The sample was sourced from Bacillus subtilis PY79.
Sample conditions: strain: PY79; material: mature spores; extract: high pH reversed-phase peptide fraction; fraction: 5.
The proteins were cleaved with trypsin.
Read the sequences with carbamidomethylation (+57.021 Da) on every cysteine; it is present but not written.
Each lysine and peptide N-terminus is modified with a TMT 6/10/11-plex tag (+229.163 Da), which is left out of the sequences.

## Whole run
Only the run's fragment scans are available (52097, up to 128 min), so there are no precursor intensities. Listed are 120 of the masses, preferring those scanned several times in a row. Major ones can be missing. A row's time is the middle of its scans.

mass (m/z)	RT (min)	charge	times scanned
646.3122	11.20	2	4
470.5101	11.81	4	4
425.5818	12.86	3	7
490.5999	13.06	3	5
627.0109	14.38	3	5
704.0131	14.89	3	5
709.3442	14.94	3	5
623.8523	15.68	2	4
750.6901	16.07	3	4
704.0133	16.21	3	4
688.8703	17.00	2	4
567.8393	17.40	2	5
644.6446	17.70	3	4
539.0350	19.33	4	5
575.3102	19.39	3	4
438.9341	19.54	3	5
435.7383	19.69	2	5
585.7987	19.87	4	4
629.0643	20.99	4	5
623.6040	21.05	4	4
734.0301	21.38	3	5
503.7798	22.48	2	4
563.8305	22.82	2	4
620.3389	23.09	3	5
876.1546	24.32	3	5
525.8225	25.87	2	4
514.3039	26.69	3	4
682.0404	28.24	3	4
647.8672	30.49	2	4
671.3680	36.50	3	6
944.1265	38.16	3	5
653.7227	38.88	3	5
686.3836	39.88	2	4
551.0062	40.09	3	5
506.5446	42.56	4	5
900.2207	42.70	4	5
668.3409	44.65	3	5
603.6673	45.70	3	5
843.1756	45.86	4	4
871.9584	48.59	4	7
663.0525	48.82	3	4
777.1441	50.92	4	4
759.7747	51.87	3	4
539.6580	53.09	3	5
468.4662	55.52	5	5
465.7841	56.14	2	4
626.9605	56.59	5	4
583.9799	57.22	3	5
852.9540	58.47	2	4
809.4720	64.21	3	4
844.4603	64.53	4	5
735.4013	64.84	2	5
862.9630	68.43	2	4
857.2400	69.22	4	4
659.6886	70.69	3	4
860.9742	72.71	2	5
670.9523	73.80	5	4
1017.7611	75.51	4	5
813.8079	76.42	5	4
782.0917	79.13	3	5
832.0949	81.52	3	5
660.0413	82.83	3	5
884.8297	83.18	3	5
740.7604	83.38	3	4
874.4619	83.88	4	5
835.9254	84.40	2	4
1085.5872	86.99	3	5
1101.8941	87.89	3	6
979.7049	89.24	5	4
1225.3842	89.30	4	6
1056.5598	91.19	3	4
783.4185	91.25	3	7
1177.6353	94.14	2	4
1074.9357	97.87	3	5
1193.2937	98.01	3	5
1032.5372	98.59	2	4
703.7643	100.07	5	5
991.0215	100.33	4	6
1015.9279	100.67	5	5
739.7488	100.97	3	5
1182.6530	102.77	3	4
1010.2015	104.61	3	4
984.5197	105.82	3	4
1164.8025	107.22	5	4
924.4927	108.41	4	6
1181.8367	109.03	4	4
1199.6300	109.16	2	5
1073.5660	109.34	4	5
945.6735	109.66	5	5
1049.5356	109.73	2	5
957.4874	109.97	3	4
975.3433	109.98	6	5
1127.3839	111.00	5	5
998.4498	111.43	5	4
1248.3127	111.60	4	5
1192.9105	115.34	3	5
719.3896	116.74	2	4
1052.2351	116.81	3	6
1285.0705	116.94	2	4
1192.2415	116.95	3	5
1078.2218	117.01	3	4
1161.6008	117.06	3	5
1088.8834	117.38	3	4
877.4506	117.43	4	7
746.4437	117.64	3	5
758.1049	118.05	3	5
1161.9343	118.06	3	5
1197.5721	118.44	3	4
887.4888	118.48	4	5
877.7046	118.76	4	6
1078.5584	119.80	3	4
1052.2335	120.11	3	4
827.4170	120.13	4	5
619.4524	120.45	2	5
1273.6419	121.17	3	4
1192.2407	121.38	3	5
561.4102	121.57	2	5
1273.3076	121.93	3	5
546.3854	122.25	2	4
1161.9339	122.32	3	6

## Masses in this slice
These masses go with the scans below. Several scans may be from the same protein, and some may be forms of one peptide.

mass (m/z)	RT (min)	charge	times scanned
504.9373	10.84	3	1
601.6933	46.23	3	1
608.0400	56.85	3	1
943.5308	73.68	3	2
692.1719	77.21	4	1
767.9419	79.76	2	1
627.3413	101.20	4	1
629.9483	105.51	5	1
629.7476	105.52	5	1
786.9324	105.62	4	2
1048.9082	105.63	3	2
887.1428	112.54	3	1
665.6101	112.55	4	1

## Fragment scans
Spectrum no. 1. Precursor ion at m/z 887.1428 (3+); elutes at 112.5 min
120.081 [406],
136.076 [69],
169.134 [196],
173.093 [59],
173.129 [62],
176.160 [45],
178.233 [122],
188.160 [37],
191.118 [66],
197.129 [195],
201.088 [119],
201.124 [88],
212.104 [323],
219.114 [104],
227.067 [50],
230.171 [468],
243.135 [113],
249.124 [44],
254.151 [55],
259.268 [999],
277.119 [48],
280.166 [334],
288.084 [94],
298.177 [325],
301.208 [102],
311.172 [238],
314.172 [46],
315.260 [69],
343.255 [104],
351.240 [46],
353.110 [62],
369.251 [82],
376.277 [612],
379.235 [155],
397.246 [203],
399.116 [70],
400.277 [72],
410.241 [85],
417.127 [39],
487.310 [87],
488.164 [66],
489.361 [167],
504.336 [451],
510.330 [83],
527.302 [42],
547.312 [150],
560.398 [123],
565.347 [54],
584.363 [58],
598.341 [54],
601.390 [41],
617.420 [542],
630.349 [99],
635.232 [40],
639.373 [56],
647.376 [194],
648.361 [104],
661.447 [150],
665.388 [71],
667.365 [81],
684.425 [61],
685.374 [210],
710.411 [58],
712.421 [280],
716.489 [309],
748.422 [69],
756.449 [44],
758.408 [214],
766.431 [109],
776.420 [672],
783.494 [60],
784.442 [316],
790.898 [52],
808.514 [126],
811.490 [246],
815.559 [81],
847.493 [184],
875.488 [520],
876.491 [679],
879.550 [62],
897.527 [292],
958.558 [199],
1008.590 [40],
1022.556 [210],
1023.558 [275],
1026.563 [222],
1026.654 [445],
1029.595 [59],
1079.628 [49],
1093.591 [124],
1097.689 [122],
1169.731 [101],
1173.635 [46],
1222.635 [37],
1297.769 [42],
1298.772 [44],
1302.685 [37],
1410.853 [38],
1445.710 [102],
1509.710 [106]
Candidate peptides: {"APEASVLEFENYAEAFTALK picked at isotope +1": "95%"}
Assigned peaks: F immonium at 120.081; Y immonium at 136.076; intact tag at 230.171; b1 at 301.208; y1 at 376.277; y2 at 489.361; b3 at 527.302; y3 at 560.398; b4 at 598.341; y4 at 661.447; b5-H2O at 667.365; b5 at 685.374; a6 at 756.449; b6-H2O at 766.431; b6 at 784.442; y5 at 808.514; y6 at 879.550; b7 at 897.527; y7 at 1008.590; b8 at 1026.563; y8 at 1079.628; b9 at 1173.635; b10 at 1302.685

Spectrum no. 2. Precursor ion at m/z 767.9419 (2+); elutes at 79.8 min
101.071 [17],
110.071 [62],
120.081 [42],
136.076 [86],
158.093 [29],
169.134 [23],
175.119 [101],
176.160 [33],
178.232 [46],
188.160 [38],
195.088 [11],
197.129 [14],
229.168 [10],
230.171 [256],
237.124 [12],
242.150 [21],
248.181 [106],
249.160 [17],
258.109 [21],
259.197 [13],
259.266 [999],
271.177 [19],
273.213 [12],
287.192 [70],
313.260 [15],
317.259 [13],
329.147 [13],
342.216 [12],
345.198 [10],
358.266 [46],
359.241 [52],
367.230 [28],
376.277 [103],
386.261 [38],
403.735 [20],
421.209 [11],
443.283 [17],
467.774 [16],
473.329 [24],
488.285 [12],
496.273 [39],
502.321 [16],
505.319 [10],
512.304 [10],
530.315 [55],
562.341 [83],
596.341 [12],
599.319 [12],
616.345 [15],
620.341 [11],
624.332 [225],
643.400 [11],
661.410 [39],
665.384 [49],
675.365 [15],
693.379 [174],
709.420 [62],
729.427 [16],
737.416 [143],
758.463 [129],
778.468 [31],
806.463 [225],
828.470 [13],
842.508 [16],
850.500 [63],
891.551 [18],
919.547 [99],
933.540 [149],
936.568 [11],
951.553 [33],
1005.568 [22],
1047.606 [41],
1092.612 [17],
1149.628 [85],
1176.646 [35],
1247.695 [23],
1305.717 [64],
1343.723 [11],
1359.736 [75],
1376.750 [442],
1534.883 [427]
Candidate peptides: {"GVGSYLLQEALR": "99%"}
Assigned peaks: Q immonium at 101.071; Y immonium at 136.076; y1-NH3 at 158.093; y1 at 175.119; intact tag at 230.171; a1 at 259.197; y2-NH3 at 271.177; b1 at 287.192; int. QEA at 329.147; y3-NH3 at 342.216; a2 at 358.266; y3 at 359.241; b2 at 386.261; int. GSYL at 421.209; b3 at 443.283; y4 at 488.285; a4 at 502.321; b4-H2O at 512.304; b4 at 530.315; y5-NH3 at 599.319; y5 at 616.345; a5 at 665.384; b5-H2O at 675.365; b5 at 693.379; y6 at 729.427; a6 at 778.468; b6 at 806.463; y7 at 842.508; a7 at 891.551; b7 at 919.547; y8 at 1005.568; b8 at 1047.606; y9 at 1092.612; y10 at 1149.628; b9 at 1176.646; b10 at 1247.695; precursor at 1534.883
Probably co-isolated: HEQILTYIDSLPVGEK (3+, m/z 767.44): y1 at 376.277; b2 at 496.273; y2 at 505.319; y3 at 562.341; b3 at 624.332; y4 at 661.410; b4 at 737.416; y5 at 758.463; b5 at 850.500; b6 at 951.553

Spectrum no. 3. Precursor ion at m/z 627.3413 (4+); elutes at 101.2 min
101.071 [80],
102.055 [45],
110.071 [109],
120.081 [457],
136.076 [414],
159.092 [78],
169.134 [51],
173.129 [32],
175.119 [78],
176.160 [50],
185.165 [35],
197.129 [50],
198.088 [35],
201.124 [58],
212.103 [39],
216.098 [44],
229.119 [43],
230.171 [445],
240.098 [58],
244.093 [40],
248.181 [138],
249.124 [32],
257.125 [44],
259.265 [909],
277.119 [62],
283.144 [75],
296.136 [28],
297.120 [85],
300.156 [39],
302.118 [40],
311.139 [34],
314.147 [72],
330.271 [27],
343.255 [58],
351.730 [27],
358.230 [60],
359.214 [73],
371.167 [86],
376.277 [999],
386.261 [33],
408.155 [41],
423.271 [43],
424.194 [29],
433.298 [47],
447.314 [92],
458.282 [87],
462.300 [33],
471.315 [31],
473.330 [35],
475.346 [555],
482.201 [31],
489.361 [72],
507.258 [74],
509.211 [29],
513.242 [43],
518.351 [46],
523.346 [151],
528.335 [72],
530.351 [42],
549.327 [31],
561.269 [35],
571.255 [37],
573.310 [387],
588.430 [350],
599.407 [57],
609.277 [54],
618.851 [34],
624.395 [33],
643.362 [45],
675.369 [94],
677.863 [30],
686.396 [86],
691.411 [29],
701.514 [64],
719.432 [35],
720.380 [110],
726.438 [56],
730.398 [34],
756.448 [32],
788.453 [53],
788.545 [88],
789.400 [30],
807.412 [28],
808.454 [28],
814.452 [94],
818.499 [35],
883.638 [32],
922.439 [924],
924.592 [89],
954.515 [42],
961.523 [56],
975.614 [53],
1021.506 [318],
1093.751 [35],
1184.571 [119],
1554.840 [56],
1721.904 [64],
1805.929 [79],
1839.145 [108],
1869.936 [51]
Candidate peptides: {"EVDFSDVYFEAGQSLLVK picked at isotope +2": "99%"}
Assigned peaks: Q immonium at 101.071; E immonium at 102.055; F immonium at 120.081; Y immonium at 136.076; int. SL-CO at 173.129; int. QS-H2O at 198.088; int. SL at 201.124; int. QS at 216.098; intact tag at 230.171; int. FE-CO at 249.124; int. AGQ at 257.125; int. FE at 277.119; int. YF-CO at 283.144; int. YF at 311.139; b1 at 359.214; y1 at 376.277; y5-NH3^2+ at 386.261; b2 at 458.282; y2 at 475.346; b3 at 573.310; y3 at 588.430; y4 at 701.514; b4 at 720.380; y5 at 788.545; b5-H2O at 789.400; b5 at 807.412; b6 at 922.439; b7 at 1021.506; b8 at 1184.571

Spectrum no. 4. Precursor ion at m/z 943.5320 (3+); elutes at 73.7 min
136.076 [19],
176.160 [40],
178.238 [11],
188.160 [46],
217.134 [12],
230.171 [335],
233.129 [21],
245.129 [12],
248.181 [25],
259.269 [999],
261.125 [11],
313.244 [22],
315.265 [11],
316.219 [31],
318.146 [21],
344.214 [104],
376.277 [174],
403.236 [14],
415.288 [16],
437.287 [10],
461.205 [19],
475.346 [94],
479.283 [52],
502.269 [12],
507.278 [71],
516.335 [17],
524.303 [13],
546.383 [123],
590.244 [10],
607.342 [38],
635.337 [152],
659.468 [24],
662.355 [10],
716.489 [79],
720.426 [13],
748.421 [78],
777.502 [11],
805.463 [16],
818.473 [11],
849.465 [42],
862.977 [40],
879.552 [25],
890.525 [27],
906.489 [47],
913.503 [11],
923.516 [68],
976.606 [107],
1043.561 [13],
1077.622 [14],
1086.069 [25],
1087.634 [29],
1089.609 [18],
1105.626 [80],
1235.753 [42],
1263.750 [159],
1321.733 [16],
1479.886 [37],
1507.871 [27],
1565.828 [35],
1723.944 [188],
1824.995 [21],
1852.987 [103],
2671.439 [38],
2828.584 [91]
Candidate peptides: {"NYQLTGKPFTDEPYGIAVK": "99%"}
Assigned peaks: Y immonium at 136.076; int. PF-CO at 217.134; intact tag at 230.171; int. PY-CO at 233.129; int. PF at 245.129; int. PY at 261.125; a1 at 316.219; int. PYG at 318.146; b1 at 344.214; y1 at 376.277; int. GK at 415.288; int. PFTD at 461.205; y2 at 475.346; a2 at 479.283; int. PYGIA at 502.269; b2 at 507.278; int. TGK at 516.335; y3 at 546.383; int. PFTDE at 590.244; a3 at 607.342; b3 at 635.337; y4 at 659.468; y5 at 716.489; a4 at 720.426; b4 at 748.421; b5 at 849.465; y6 at 879.552; b6 at 906.489; y7 at 976.606; y8-H2O at 1087.634; a7 at 1235.753; b7 at 1263.750; y10 at 1321.733; b9 at 1507.871; b11 at 1723.944; a12 at 1824.995; b12 at 1852.987; precursor at 2828.584

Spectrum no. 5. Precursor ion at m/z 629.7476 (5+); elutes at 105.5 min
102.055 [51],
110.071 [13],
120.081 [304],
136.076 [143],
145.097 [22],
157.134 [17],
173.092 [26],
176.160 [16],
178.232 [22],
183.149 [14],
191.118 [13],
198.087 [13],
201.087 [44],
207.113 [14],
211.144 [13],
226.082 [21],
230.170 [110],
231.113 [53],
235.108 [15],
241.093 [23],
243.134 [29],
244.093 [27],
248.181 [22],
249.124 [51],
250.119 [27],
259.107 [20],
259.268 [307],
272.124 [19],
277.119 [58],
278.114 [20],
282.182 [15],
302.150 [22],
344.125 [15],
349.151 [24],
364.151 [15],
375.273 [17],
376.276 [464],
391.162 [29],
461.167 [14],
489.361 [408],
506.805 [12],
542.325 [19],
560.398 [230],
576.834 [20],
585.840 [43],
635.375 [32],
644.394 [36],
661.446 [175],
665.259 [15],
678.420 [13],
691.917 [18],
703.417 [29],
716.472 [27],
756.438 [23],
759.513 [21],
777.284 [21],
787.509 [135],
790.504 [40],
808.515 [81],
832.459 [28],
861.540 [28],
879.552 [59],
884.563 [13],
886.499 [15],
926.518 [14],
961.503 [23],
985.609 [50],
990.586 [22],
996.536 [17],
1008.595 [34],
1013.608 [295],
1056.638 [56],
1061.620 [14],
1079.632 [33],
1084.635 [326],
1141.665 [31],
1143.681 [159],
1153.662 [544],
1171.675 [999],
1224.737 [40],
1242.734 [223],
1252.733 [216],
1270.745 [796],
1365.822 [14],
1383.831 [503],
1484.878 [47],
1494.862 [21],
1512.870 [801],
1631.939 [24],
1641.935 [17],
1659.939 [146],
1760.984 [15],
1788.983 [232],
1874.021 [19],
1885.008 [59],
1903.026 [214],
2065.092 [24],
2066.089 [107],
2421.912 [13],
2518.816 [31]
Candidate peptides: {"EKAPEASVLEFENYAEAFTALK": "99%"}
Assigned peaks: E immonium at 102.055; F immonium at 120.081; Y immonium at 136.076; int. TA-CO at 145.097; int. TA at 173.092; int. EA at 201.087; int. YA-CO at 207.113; int. EN-H2O at 226.082; intact tag at 230.170; int. FT-H2O at 231.113; int. YA at 235.108; int. LE at 243.134; int. EN at 244.093; int. FT at 249.124; int. NY-CO at 250.119; int. EF-H2O at 259.107; int. AEA at 272.124; int. EF at 277.119; int. NY at 278.114; int. NYA at 349.151; int. YAE at 364.151; y1 at 376.276; int. FEN at 391.162; y2 at 489.361; y3 at 560.398; y4 at 661.446; b2 at 716.472; a3 at 759.513; b3 at 787.509; y5-H2O at 790.504; y5 at 808.515; y6-H2O at 861.540; y6 at 879.552; b4 at 884.563; a5 at 985.609; y7-H2O at 990.586; y7 at 1008.595; b5 at 1013.608; y8-H2O at 1061.620; y8 at 1079.632; b6 at 1084.635; a7 at 1143.681; b7-H2O at 1153.662; b7 at 1171.675; b8-H2O at 1252.733; b8 at 1270.745; b9-H2O at 1365.822; b9 at 1383.831; a10 at 1484.878; b10-H2O at 1494.862; b10 at 1512.870; a11 at 1631.939; b11-H2O at 1641.935; b11 at 1659.939; a12 at 1760.984; b12 at 1788.983; b13-H2O at 1885.008; b13 at 1903.026; b14 at 2066.089

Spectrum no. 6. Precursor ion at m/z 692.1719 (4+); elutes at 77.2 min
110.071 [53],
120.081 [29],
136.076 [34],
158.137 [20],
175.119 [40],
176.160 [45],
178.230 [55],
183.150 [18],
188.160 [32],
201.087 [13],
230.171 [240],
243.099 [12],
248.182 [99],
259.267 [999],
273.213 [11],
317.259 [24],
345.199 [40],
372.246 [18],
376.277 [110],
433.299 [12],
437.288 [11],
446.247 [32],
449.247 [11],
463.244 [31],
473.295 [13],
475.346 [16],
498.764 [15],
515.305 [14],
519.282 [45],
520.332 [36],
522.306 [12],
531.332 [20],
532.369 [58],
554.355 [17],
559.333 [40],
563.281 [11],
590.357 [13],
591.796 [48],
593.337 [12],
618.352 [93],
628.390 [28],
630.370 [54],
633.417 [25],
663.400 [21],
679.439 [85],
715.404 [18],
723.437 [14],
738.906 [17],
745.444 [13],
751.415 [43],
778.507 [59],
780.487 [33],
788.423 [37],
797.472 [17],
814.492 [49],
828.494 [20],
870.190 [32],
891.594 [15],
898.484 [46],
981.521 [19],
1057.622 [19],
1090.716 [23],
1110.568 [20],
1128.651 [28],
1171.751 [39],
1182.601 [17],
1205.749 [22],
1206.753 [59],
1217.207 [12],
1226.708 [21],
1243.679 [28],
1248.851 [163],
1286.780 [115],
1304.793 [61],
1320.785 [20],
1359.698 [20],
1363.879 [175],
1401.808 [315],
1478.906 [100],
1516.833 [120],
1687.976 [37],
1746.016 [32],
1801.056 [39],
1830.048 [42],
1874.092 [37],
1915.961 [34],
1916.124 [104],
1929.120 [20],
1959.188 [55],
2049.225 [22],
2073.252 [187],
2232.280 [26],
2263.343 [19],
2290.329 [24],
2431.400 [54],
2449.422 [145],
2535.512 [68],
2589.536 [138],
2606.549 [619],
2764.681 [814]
Candidate peptides: {"DTLAAIKDN[+0.9840]DKIVFGVK picked at isotope +1": "90%"}
Assigned peaks: F immonium at 120.081; intact tag at 230.171; b1 at 345.199; y1 at 376.277; b2 at 446.247; y2 at 475.346; a3 at 531.332; y3 at 532.369; b3 at 559.333; b4 at 630.370; y4 at 679.439; y5 at 778.507; y10^2+ at 797.472; b6 at 814.492; y6 at 891.594; b7 at 1171.751; y7 at 1248.851; b8 at 1286.780; y8 at 1363.879; b9 at 1401.808; y9 at 1478.906; b10 at 1516.833; b11 at 1874.092; b15 at 2290.329; precursor at 2764.681

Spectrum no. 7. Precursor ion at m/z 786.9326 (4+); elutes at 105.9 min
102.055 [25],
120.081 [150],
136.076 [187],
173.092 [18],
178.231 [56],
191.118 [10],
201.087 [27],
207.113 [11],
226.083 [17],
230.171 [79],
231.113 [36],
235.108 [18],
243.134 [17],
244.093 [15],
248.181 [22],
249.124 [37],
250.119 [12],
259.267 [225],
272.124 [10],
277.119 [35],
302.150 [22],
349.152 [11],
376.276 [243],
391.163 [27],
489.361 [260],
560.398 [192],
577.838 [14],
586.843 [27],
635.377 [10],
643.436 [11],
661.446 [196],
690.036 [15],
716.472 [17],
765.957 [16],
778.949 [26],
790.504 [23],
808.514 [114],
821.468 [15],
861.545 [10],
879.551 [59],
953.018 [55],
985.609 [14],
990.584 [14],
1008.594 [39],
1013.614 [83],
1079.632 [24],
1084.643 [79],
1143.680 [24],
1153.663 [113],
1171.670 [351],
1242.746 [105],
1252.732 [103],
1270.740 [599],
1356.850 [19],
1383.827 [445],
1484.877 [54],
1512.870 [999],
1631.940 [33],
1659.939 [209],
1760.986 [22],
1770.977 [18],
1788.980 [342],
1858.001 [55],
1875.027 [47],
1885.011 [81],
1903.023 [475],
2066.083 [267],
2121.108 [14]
The same neutral mass as scan 5, in a different charge state and at about the same time. Recurring here: that scan's y1, y2, y3, y4, y5, y6, y7 and y8.
Candidate peptides: {"EKAPEASVLEFENYAEAFTALK": "99%"}
Assigned peaks: E immonium at 102.055; F immonium at 120.081; Y immonium at 136.076; int. TA at 173.092; int. EA at 201.087; int. YA-CO at 207.113; int. EN-H2O at 226.083; intact tag at 230.171; int. FT-H2O at 231.113; int. YA at 235.108; int. LE at 243.134; int. EN at 244.093; int. FT at 249.124; int. AEA at 272.124; int. EF at 277.119; int. NYA at 349.152; y1 at 376.276; int. FEN at 391.163; y2 at 489.361; y3 at 560.398; y4-H2O at 643.436; y4 at 661.446; b2 at 716.472; y5-H2O at 790.504; y5 at 808.514; b11-H2O^2+ at 821.468; y6-H2O at 861.545; y6 at 879.551; a5 at 985.609; y7-H2O at 990.584; y7 at 1008.594; b5 at 1013.614; y8 at 1079.632; b6 at 1084.643; a7 at 1143.680; b7-H2O at 1153.663; b7 at 1171.670; a8 at 1242.746; b8-H2O at 1252.732; b8 at 1270.740; b9 at 1383.827; a10 at 1484.877; b10 at 1512.870; a11 at 1631.940; b11 at 1659.939; a12 at 1760.986; b12-H2O at 1770.977; b12 at 1788.980; a13 at 1875.027; b13-H2O at 1885.011; b13 at 1903.023; b14 at 2066.083

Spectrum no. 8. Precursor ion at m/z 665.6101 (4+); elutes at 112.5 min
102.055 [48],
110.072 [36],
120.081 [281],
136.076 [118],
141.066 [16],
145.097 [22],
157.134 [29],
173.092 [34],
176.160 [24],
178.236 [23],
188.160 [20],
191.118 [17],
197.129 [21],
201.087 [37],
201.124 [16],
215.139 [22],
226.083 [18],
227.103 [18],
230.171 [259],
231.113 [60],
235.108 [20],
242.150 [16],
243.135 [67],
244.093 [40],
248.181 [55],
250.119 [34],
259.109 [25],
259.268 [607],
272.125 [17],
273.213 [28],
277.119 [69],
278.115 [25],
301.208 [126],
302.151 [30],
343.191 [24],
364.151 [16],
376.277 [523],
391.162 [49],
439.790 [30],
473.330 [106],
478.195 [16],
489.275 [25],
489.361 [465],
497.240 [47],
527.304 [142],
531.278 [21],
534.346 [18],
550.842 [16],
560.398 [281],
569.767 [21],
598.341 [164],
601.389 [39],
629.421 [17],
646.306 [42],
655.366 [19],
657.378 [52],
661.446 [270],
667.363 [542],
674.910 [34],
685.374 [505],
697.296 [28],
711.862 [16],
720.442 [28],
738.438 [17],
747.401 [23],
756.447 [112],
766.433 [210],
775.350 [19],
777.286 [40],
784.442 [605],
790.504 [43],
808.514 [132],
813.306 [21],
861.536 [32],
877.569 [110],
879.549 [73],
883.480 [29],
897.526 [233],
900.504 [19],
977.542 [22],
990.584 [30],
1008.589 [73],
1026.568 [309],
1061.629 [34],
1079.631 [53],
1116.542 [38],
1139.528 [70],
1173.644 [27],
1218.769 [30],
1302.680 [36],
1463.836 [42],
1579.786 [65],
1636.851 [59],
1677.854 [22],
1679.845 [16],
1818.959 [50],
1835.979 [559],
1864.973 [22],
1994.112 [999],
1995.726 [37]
Candidate peptides: {"APEASVLEFENYAEAFTALK picked at isotope +1": "99%"}
Assigned peaks: E immonium at 102.055; F immonium at 120.081; Y immonium at 136.076; int. TA-CO at 145.097; int. TA at 173.092; int. EA at 201.087; int. LE-CO at 215.139; int. EN-H2O at 226.083; int. PE at 227.103; intact tag at 230.171; int. YA at 235.108; int. LE at 243.135; int. EN at 244.093; int. NY-CO at 250.119; int. EF-H2O at 259.109; int. AEA at 272.125; a1 at 273.213; int. EF at 277.119; int. NY at 278.115; b1 at 301.208; int. YAE at 364.151; y1 at 376.277; int. FEN at 391.162; int. ENYA at 478.195; int. VLEF at 489.275; y2 at 489.361; b3 at 527.304; y3 at 560.398; b4 at 598.341; a5 at 657.378; y4 at 661.446; b5-H2O at 667.363; b5 at 685.374; a6 at 756.447; b6-H2O at 766.433; b6 at 784.442; y5-H2O at 790.504; y5 at 808.514; y6-H2O at 861.536; y6 at 879.549; b7 at 897.526; y7-H2O at 990.584; y7 at 1008.589; b8 at 1026.568; y8-H2O at 1061.629; y8 at 1079.631; b9 at 1173.644; b10 at 1302.680; b12 at 1579.786

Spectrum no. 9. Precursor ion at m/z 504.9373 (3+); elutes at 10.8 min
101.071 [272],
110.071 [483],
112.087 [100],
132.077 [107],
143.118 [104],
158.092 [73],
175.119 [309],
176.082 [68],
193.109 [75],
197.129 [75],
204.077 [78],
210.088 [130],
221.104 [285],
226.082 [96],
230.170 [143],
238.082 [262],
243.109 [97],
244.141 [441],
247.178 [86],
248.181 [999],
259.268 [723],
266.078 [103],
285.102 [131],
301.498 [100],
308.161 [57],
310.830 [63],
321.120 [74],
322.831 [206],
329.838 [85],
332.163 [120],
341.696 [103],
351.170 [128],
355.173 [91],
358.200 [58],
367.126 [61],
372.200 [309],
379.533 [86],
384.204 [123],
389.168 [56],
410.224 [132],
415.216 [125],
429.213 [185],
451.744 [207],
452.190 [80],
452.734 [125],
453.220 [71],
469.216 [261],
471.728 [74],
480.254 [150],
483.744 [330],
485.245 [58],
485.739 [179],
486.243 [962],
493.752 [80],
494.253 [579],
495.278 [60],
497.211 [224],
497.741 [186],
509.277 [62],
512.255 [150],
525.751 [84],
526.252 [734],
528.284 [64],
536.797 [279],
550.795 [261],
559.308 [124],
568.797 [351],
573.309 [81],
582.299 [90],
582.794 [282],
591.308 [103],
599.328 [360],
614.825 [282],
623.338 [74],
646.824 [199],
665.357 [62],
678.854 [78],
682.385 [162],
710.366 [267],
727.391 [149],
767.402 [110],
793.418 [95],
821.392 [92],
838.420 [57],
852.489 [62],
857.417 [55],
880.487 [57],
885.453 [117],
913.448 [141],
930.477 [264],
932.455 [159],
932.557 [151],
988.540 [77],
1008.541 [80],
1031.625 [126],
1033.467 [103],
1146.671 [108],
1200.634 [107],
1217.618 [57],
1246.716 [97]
Candidate peptides: none found

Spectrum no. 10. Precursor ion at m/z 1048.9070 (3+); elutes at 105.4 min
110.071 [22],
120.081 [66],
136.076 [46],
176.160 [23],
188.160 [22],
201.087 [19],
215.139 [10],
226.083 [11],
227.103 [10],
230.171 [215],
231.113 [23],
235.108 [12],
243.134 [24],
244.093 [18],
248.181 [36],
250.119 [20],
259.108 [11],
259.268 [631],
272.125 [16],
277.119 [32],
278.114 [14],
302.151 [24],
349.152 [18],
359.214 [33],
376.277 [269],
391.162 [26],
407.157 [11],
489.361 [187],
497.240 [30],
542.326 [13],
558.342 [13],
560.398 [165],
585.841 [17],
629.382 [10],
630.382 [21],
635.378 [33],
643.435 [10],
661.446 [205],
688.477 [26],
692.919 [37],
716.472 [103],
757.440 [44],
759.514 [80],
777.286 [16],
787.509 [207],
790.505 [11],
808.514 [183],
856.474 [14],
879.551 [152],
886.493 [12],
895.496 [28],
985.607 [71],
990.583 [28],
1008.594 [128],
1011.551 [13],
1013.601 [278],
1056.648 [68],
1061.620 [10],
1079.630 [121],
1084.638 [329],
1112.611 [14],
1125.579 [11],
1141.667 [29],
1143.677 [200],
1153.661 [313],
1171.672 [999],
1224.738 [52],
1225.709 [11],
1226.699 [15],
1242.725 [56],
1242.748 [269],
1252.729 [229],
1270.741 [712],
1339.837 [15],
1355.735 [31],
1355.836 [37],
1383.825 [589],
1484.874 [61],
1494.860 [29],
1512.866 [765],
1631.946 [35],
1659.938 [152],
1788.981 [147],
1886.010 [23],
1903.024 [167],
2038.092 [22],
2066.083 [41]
The same neutral mass as scan 7, in a different charge state. Shared peaks include that scan's y1, y2, y3, y4, y5, y6, y7 and y8.
Candidate peptides: {"EKAPEASVLEFENYAEAFTALK": "99%"}
Assigned peaks: F immonium at 120.081; Y immonium at 136.076; int. EA at 201.087; int. LE-CO at 215.139; int. EN-H2O at 226.083; int. PE at 227.103; intact tag at 230.171; int. YA at 235.108; int. LE at 243.134; int. EN at 244.093; int. NY-CO at 250.119; int. EF-H2O at 259.108; int. AEA at 272.125; int. EF at 277.119; int. NY at 278.114; int. NYA at 349.152; b1 at 359.214; y1 at 376.277; int. FEN at 391.162; int. ENY at 407.157; y2 at 489.361; y3 at 560.398; y4-H2O at 643.435; y4 at 661.446; a2 at 688.477; b2 at 716.472; a3 at 759.514; b3 at 787.509; y5-H2O at 790.505; y5 at 808.514; y6 at 879.551; a5 at 985.607; y7-H2O at 990.583; y7 at 1008.594; b5 at 1013.601; a6 at 1056.648; y8-H2O at 1061.620; y8 at 1079.630; b6 at 1084.638; a7 at 1143.677; b7-H2O at 1153.661; b7 at 1171.672; a8 at 1242.748; b8-H2O at 1252.729; b8 at 1270.741; a9 at 1355.836; b9 at 1383.825; a10 at 1484.874; b10-H2O at 1494.860; b10 at 1512.866; a11 at 1631.946; b11 at 1659.938; b12 at 1788.981; b13-NH3 at 1886.010; b13 at 1903.024; a14 at 2038.092; b14 at 2066.083

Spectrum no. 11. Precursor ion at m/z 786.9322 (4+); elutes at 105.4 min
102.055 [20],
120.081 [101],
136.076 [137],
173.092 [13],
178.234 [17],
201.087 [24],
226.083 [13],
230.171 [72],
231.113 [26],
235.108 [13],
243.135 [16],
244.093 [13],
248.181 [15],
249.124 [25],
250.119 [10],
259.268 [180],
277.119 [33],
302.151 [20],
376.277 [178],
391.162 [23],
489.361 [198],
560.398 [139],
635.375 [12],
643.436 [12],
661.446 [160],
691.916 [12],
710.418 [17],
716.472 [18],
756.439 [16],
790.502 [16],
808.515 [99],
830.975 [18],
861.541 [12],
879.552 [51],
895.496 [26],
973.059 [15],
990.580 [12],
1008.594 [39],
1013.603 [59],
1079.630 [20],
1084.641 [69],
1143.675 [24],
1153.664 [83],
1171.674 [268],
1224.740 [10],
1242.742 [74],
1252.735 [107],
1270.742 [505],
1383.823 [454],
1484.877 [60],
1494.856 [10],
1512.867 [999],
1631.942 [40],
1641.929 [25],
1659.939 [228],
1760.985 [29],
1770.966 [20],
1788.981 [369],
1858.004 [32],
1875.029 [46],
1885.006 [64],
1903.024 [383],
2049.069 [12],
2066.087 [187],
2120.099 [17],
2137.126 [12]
Same neutral mass as scan 10, at another charge and at about the same time. Recurring here: scan 10's y1, y2, y3, y4, y5, y6, y7 and y8.
Candidate peptides: {"EKAPEASVLEFENYAEAFTALK": "99%"}
Assigned peaks: E immonium at 102.055; F immonium at 120.081; Y immonium at 136.076; int. TA at 173.092; int. EA at 201.087; int. EN-H2O at 226.083; intact tag at 230.171; int. FT-H2O at 231.113; int. YA at 235.108; int. LE at 243.135; int. EN at 244.093; int. FT at 249.124; int. EF at 277.119; y1 at 376.277; int. FEN at 391.162; y2 at 489.361; y3 at 560.398; y4-H2O at 643.436; y4 at 661.446; b2 at 716.472; y5-H2O at 790.502; y5 at 808.515; y6-H2O at 861.541; y6 at 879.552; y7-H2O at 990.580; y7 at 1008.594; b5 at 1013.603; y8 at 1079.630; b6 at 1084.641; a7 at 1143.675; b7-H2O at 1153.664; b7 at 1171.674; a8 at 1242.742; b8-H2O at 1252.735; b8 at 1270.742; b9 at 1383.823; a10 at 1484.877; b10-H2O at 1494.856; b10 at 1512.867; a11 at 1631.942; b11-H2O at 1641.929; b11 at 1659.939; a12 at 1760.985; b12-H2O at 1770.966; b12 at 1788.981; a13 at 1875.029; b13-H2O at 1885.006; b13 at 1903.024; b14-NH3 at 2049.069; b14 at 2066.087; b15-NH3 at 2120.099; b15 at 2137.126

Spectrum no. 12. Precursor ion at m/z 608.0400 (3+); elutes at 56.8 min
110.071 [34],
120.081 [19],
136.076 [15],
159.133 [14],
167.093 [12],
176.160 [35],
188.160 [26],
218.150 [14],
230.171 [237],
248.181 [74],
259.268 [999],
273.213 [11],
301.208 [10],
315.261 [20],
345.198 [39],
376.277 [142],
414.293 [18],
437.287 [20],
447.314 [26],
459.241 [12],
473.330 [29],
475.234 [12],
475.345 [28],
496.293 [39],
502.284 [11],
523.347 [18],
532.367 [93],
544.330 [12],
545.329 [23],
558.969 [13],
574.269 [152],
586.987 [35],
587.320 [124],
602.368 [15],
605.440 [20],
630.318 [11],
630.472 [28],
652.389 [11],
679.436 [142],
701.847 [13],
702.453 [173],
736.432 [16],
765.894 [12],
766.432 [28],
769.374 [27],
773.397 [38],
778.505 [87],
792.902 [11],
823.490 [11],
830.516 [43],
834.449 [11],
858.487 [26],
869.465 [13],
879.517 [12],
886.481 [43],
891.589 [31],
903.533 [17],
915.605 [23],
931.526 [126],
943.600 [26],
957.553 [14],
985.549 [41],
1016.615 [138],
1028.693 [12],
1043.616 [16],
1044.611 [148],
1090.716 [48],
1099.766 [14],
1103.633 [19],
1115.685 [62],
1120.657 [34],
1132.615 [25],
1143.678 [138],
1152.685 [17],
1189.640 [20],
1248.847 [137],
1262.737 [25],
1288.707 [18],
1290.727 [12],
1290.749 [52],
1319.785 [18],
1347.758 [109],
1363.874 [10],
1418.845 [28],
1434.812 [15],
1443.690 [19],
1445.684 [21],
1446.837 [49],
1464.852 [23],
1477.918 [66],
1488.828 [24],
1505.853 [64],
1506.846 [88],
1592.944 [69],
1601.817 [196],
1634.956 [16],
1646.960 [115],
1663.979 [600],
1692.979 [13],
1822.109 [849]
Candidate peptides: {"DNDKIVFGVK": "99%"}
Assigned peaks: F immonium at 120.081; intact tag at 230.171; b1 at 345.198; y1 at 376.277; b2 at 459.241; y2 at 475.345; y3 at 532.367; b3 at 574.269; precursor-NH3^3+ at 602.368; y4 at 679.436; y5 at 778.505; y6 at 891.589; a4 at 903.533; b4 at 931.526; a5 at 1016.615; b5 at 1044.611; a6 at 1115.685; b6 at 1143.678; y7 at 1248.847; b7 at 1290.749; y8 at 1363.874; a9 at 1418.845; b9 at 1446.837; y9 at 1477.918; precursor at 1822.109

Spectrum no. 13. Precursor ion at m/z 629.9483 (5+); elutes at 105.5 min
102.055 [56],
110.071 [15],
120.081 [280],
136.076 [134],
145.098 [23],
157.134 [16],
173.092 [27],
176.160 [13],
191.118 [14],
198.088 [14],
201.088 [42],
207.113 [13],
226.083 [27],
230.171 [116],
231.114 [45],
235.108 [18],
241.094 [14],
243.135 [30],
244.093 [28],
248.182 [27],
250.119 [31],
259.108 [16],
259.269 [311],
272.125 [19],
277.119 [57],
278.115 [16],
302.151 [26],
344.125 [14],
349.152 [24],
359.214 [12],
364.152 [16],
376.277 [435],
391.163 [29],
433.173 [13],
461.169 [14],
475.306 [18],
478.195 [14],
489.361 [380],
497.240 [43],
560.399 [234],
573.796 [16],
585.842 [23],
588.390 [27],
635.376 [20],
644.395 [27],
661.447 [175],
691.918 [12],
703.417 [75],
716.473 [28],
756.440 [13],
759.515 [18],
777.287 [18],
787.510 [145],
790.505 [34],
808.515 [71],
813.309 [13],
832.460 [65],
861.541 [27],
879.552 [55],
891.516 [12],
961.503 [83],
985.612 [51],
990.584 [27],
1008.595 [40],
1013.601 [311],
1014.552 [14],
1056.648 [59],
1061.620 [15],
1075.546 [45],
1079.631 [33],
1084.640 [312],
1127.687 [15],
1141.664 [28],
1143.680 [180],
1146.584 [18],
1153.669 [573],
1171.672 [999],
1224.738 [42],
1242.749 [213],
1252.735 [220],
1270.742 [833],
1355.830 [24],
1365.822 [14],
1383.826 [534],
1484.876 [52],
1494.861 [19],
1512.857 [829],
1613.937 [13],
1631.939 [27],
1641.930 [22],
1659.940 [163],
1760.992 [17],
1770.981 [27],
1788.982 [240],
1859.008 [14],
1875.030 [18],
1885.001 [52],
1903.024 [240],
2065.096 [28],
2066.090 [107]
Candidate peptides: {"EKAPEASVLEFENYAEAFTALK picked at isotope +1": "99%"}
Assigned peaks: E immonium at 102.055; F immonium at 120.081; Y immonium at 136.076; int. TA-CO at 145.098; int. TA at 173.092; int. EA at 201.088; int. YA-CO at 207.113; int. EN-H2O at 226.083; intact tag at 230.171; int. YA at 235.108; int. LE at 243.135; int. EN at 244.093; int. NY-CO at 250.119; int. EF-H2O at 259.108; int. AEA at 272.125; int. EF at 277.119; int. NY at 278.115; int. NYA at 349.152; b1 at 359.214; int. YAE at 364.152; y1 at 376.277; int. FEN at 391.163; int. ENYA at 478.195; y2 at 489.361; y3 at 560.399; y4 at 661.447; b2 at 716.473; a3 at 759.515; b3 at 787.510; y5-H2O at 790.505; y5 at 808.515; y6-H2O at 861.541; y6 at 879.552; a5 at 985.612; y7-H2O at 990.584; y7 at 1008.595; b5 at 1013.601; a6 at 1056.648; y8-H2O at 1061.620; y8 at 1079.631; b6 at 1084.640; a7 at 1143.680; b7-H2O at 1153.669; b7 at 1171.672; a8 at 1242.749; b8-H2O at 1252.735; b8 at 1270.742; a9 at 1355.830; b9-H2O at 1365.822; b9 at 1383.826; b10-H2O at 1494.861; a11 at 1631.939; b11-H2O at 1641.930; b11 at 1659.940; a12 at 1760.992; b12-H2O at 1770.981; b12 at 1788.982; a13 at 1875.030; b13-H2O at 1885.001; b13 at 1903.024; b14 at 2066.090

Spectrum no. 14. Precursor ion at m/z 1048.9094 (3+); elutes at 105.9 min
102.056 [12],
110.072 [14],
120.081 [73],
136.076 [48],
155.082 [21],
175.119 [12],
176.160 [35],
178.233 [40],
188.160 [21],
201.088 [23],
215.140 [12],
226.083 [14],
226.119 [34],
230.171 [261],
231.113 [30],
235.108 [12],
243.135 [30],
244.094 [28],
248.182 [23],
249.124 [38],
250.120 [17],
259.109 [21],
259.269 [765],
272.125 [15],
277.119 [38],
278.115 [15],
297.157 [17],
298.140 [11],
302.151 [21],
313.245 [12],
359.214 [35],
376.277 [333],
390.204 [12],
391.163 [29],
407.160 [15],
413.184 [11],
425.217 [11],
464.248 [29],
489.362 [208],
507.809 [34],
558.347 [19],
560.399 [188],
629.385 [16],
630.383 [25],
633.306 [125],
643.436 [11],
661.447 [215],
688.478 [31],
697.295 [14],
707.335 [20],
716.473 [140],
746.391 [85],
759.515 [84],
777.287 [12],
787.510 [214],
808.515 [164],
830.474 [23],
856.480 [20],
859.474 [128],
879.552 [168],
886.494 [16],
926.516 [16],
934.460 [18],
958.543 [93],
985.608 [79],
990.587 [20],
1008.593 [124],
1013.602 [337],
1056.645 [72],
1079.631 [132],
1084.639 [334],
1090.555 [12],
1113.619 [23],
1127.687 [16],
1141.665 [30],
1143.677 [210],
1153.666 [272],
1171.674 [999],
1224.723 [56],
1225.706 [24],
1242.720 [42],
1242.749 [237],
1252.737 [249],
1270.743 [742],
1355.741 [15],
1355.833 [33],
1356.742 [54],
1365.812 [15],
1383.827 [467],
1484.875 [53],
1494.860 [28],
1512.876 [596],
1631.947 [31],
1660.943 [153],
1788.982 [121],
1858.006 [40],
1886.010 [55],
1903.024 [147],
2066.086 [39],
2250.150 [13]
Same neutral mass as scan 5, in a different charge state and at about the same time. Shared peaks include scan 5's y1, y2, y3, y4, y5, y6, y7 and y8.
Candidate peptides: {"EKAPEASVLEFENYAEAFTALK": "99%"}
Assigned peaks: E immonium at 102.056; F immonium at 120.081; Y immonium at 136.076; int. EA at 201.088; int. LE-CO at 215.140; int. EN-H2O at 226.083; intact tag at 230.171; int. FT-H2O at 231.113; int. YA at 235.108; int. LE at 243.135; int. EN at 244.094; int. FT at 249.124; int. NY-CO at 250.120; int. EF-H2O at 259.109; int. AEA at 272.125; int. EF at 277.119; int. NY at 278.115; int. APE at 298.140; b1 at 359.214; y1 at 376.277; int. LEF at 390.204; int. FEN at 391.163; int. ENY at 407.160; y2 at 489.362; y3 at 560.399; y4-H2O at 643.436; y4 at 661.447; a2 at 688.478; b2 at 716.473; a3 at 759.515; b3 at 787.510; y5 at 808.515; b11^2+ at 830.474; y6 at 879.552; a5 at 985.608; y7-H2O at 990.587; y7 at 1008.593; b5 at 1013.602; a6 at 1056.645; y8 at 1079.631; b6 at 1084.639; a7 at 1143.677; b7-H2O at 1153.666; b7 at 1171.674; a8 at 1242.749; b8-H2O at 1252.737; b8 at 1270.743; a9 at 1355.833; y10 at 1356.742; b9-H2O at 1365.812; b9 at 1383.827; a10 at 1484.875; b10-H2O at 1494.860; b10 at 1512.876; b12 at 1788.982; b13-NH3 at 1886.010; b13 at 1903.024; b14 at 2066.086

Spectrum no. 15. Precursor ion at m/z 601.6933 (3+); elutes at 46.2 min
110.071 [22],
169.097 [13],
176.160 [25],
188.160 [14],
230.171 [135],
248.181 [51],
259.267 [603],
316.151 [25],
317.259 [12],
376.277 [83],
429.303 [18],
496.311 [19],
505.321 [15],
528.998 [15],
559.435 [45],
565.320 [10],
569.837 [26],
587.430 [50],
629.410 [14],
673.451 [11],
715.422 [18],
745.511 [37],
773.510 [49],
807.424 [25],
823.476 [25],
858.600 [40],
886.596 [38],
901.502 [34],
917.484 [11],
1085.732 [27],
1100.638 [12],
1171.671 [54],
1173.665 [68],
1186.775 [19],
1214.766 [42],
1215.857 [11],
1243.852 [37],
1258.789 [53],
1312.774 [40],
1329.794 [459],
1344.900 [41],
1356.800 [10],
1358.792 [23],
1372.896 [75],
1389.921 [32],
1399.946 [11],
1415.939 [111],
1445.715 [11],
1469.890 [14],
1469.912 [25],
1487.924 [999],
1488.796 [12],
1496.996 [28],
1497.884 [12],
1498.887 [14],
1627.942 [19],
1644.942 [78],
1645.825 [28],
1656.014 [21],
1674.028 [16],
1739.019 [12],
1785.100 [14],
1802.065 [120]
Candidate peptides: {"KWIKEDPAE": "99%"}
Assigned peaks: intact tag at 230.171; y3 at 316.151; a1 at 559.435; b1 at 587.430; int. IKED at 715.422; a2 at 745.511; b2 at 773.510; a3 at 858.600; b3 at 886.596; y6 at 917.484; a4 at 1215.857; b4 at 1243.852; a5 at 1344.900; b5 at 1372.896; b6-H2O at 1469.912; b6 at 1487.924; b8 at 1656.014

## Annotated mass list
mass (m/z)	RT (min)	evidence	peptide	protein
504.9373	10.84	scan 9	unlabelled	-
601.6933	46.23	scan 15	KWIKEDPAE	glnH
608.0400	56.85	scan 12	DNDKIVFGVK	glnH
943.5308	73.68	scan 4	NYQLTGKPFTDEPYGIAVK	glnH
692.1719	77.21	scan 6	DTLAAIKDN[+0.9840]DKIVFGVK picked at isotope +1	glnH
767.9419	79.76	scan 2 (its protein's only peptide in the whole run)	GVGSYLLQEALR	ywnH (rests on one peptide)
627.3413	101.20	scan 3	EVDFSDVYFEAGQSLLVK picked at isotope +2	glnH
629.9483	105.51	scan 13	EKAPEASVLEFENYAEAFTALK picked at isotope +1	glnH
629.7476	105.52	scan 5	EKAPEASVLEFENYAEAFTALK	glnH
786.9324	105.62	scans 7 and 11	EKAPEASVLEFENYAEAFTALK	glnH
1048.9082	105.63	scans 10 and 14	EKAPEASVLEFENYAEAFTALK	glnH
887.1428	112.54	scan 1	APEASVLEFENYAEAFTALK picked at isotope +1	glnH
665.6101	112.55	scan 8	APEASVLEFENYAEAFTALK picked at isotope +1	glnH

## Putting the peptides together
- Scans 1, 3, 4, 5, 6, 7, 8, 10, 11, 12, 13, 14 and 15: 7 peptides of ABC transporter glutamine-binding protein GlnH (glnH, O34563). These scans cover residues 37-53, 126-143, 174-195, 218-236 and 265-273 of its 273 residues.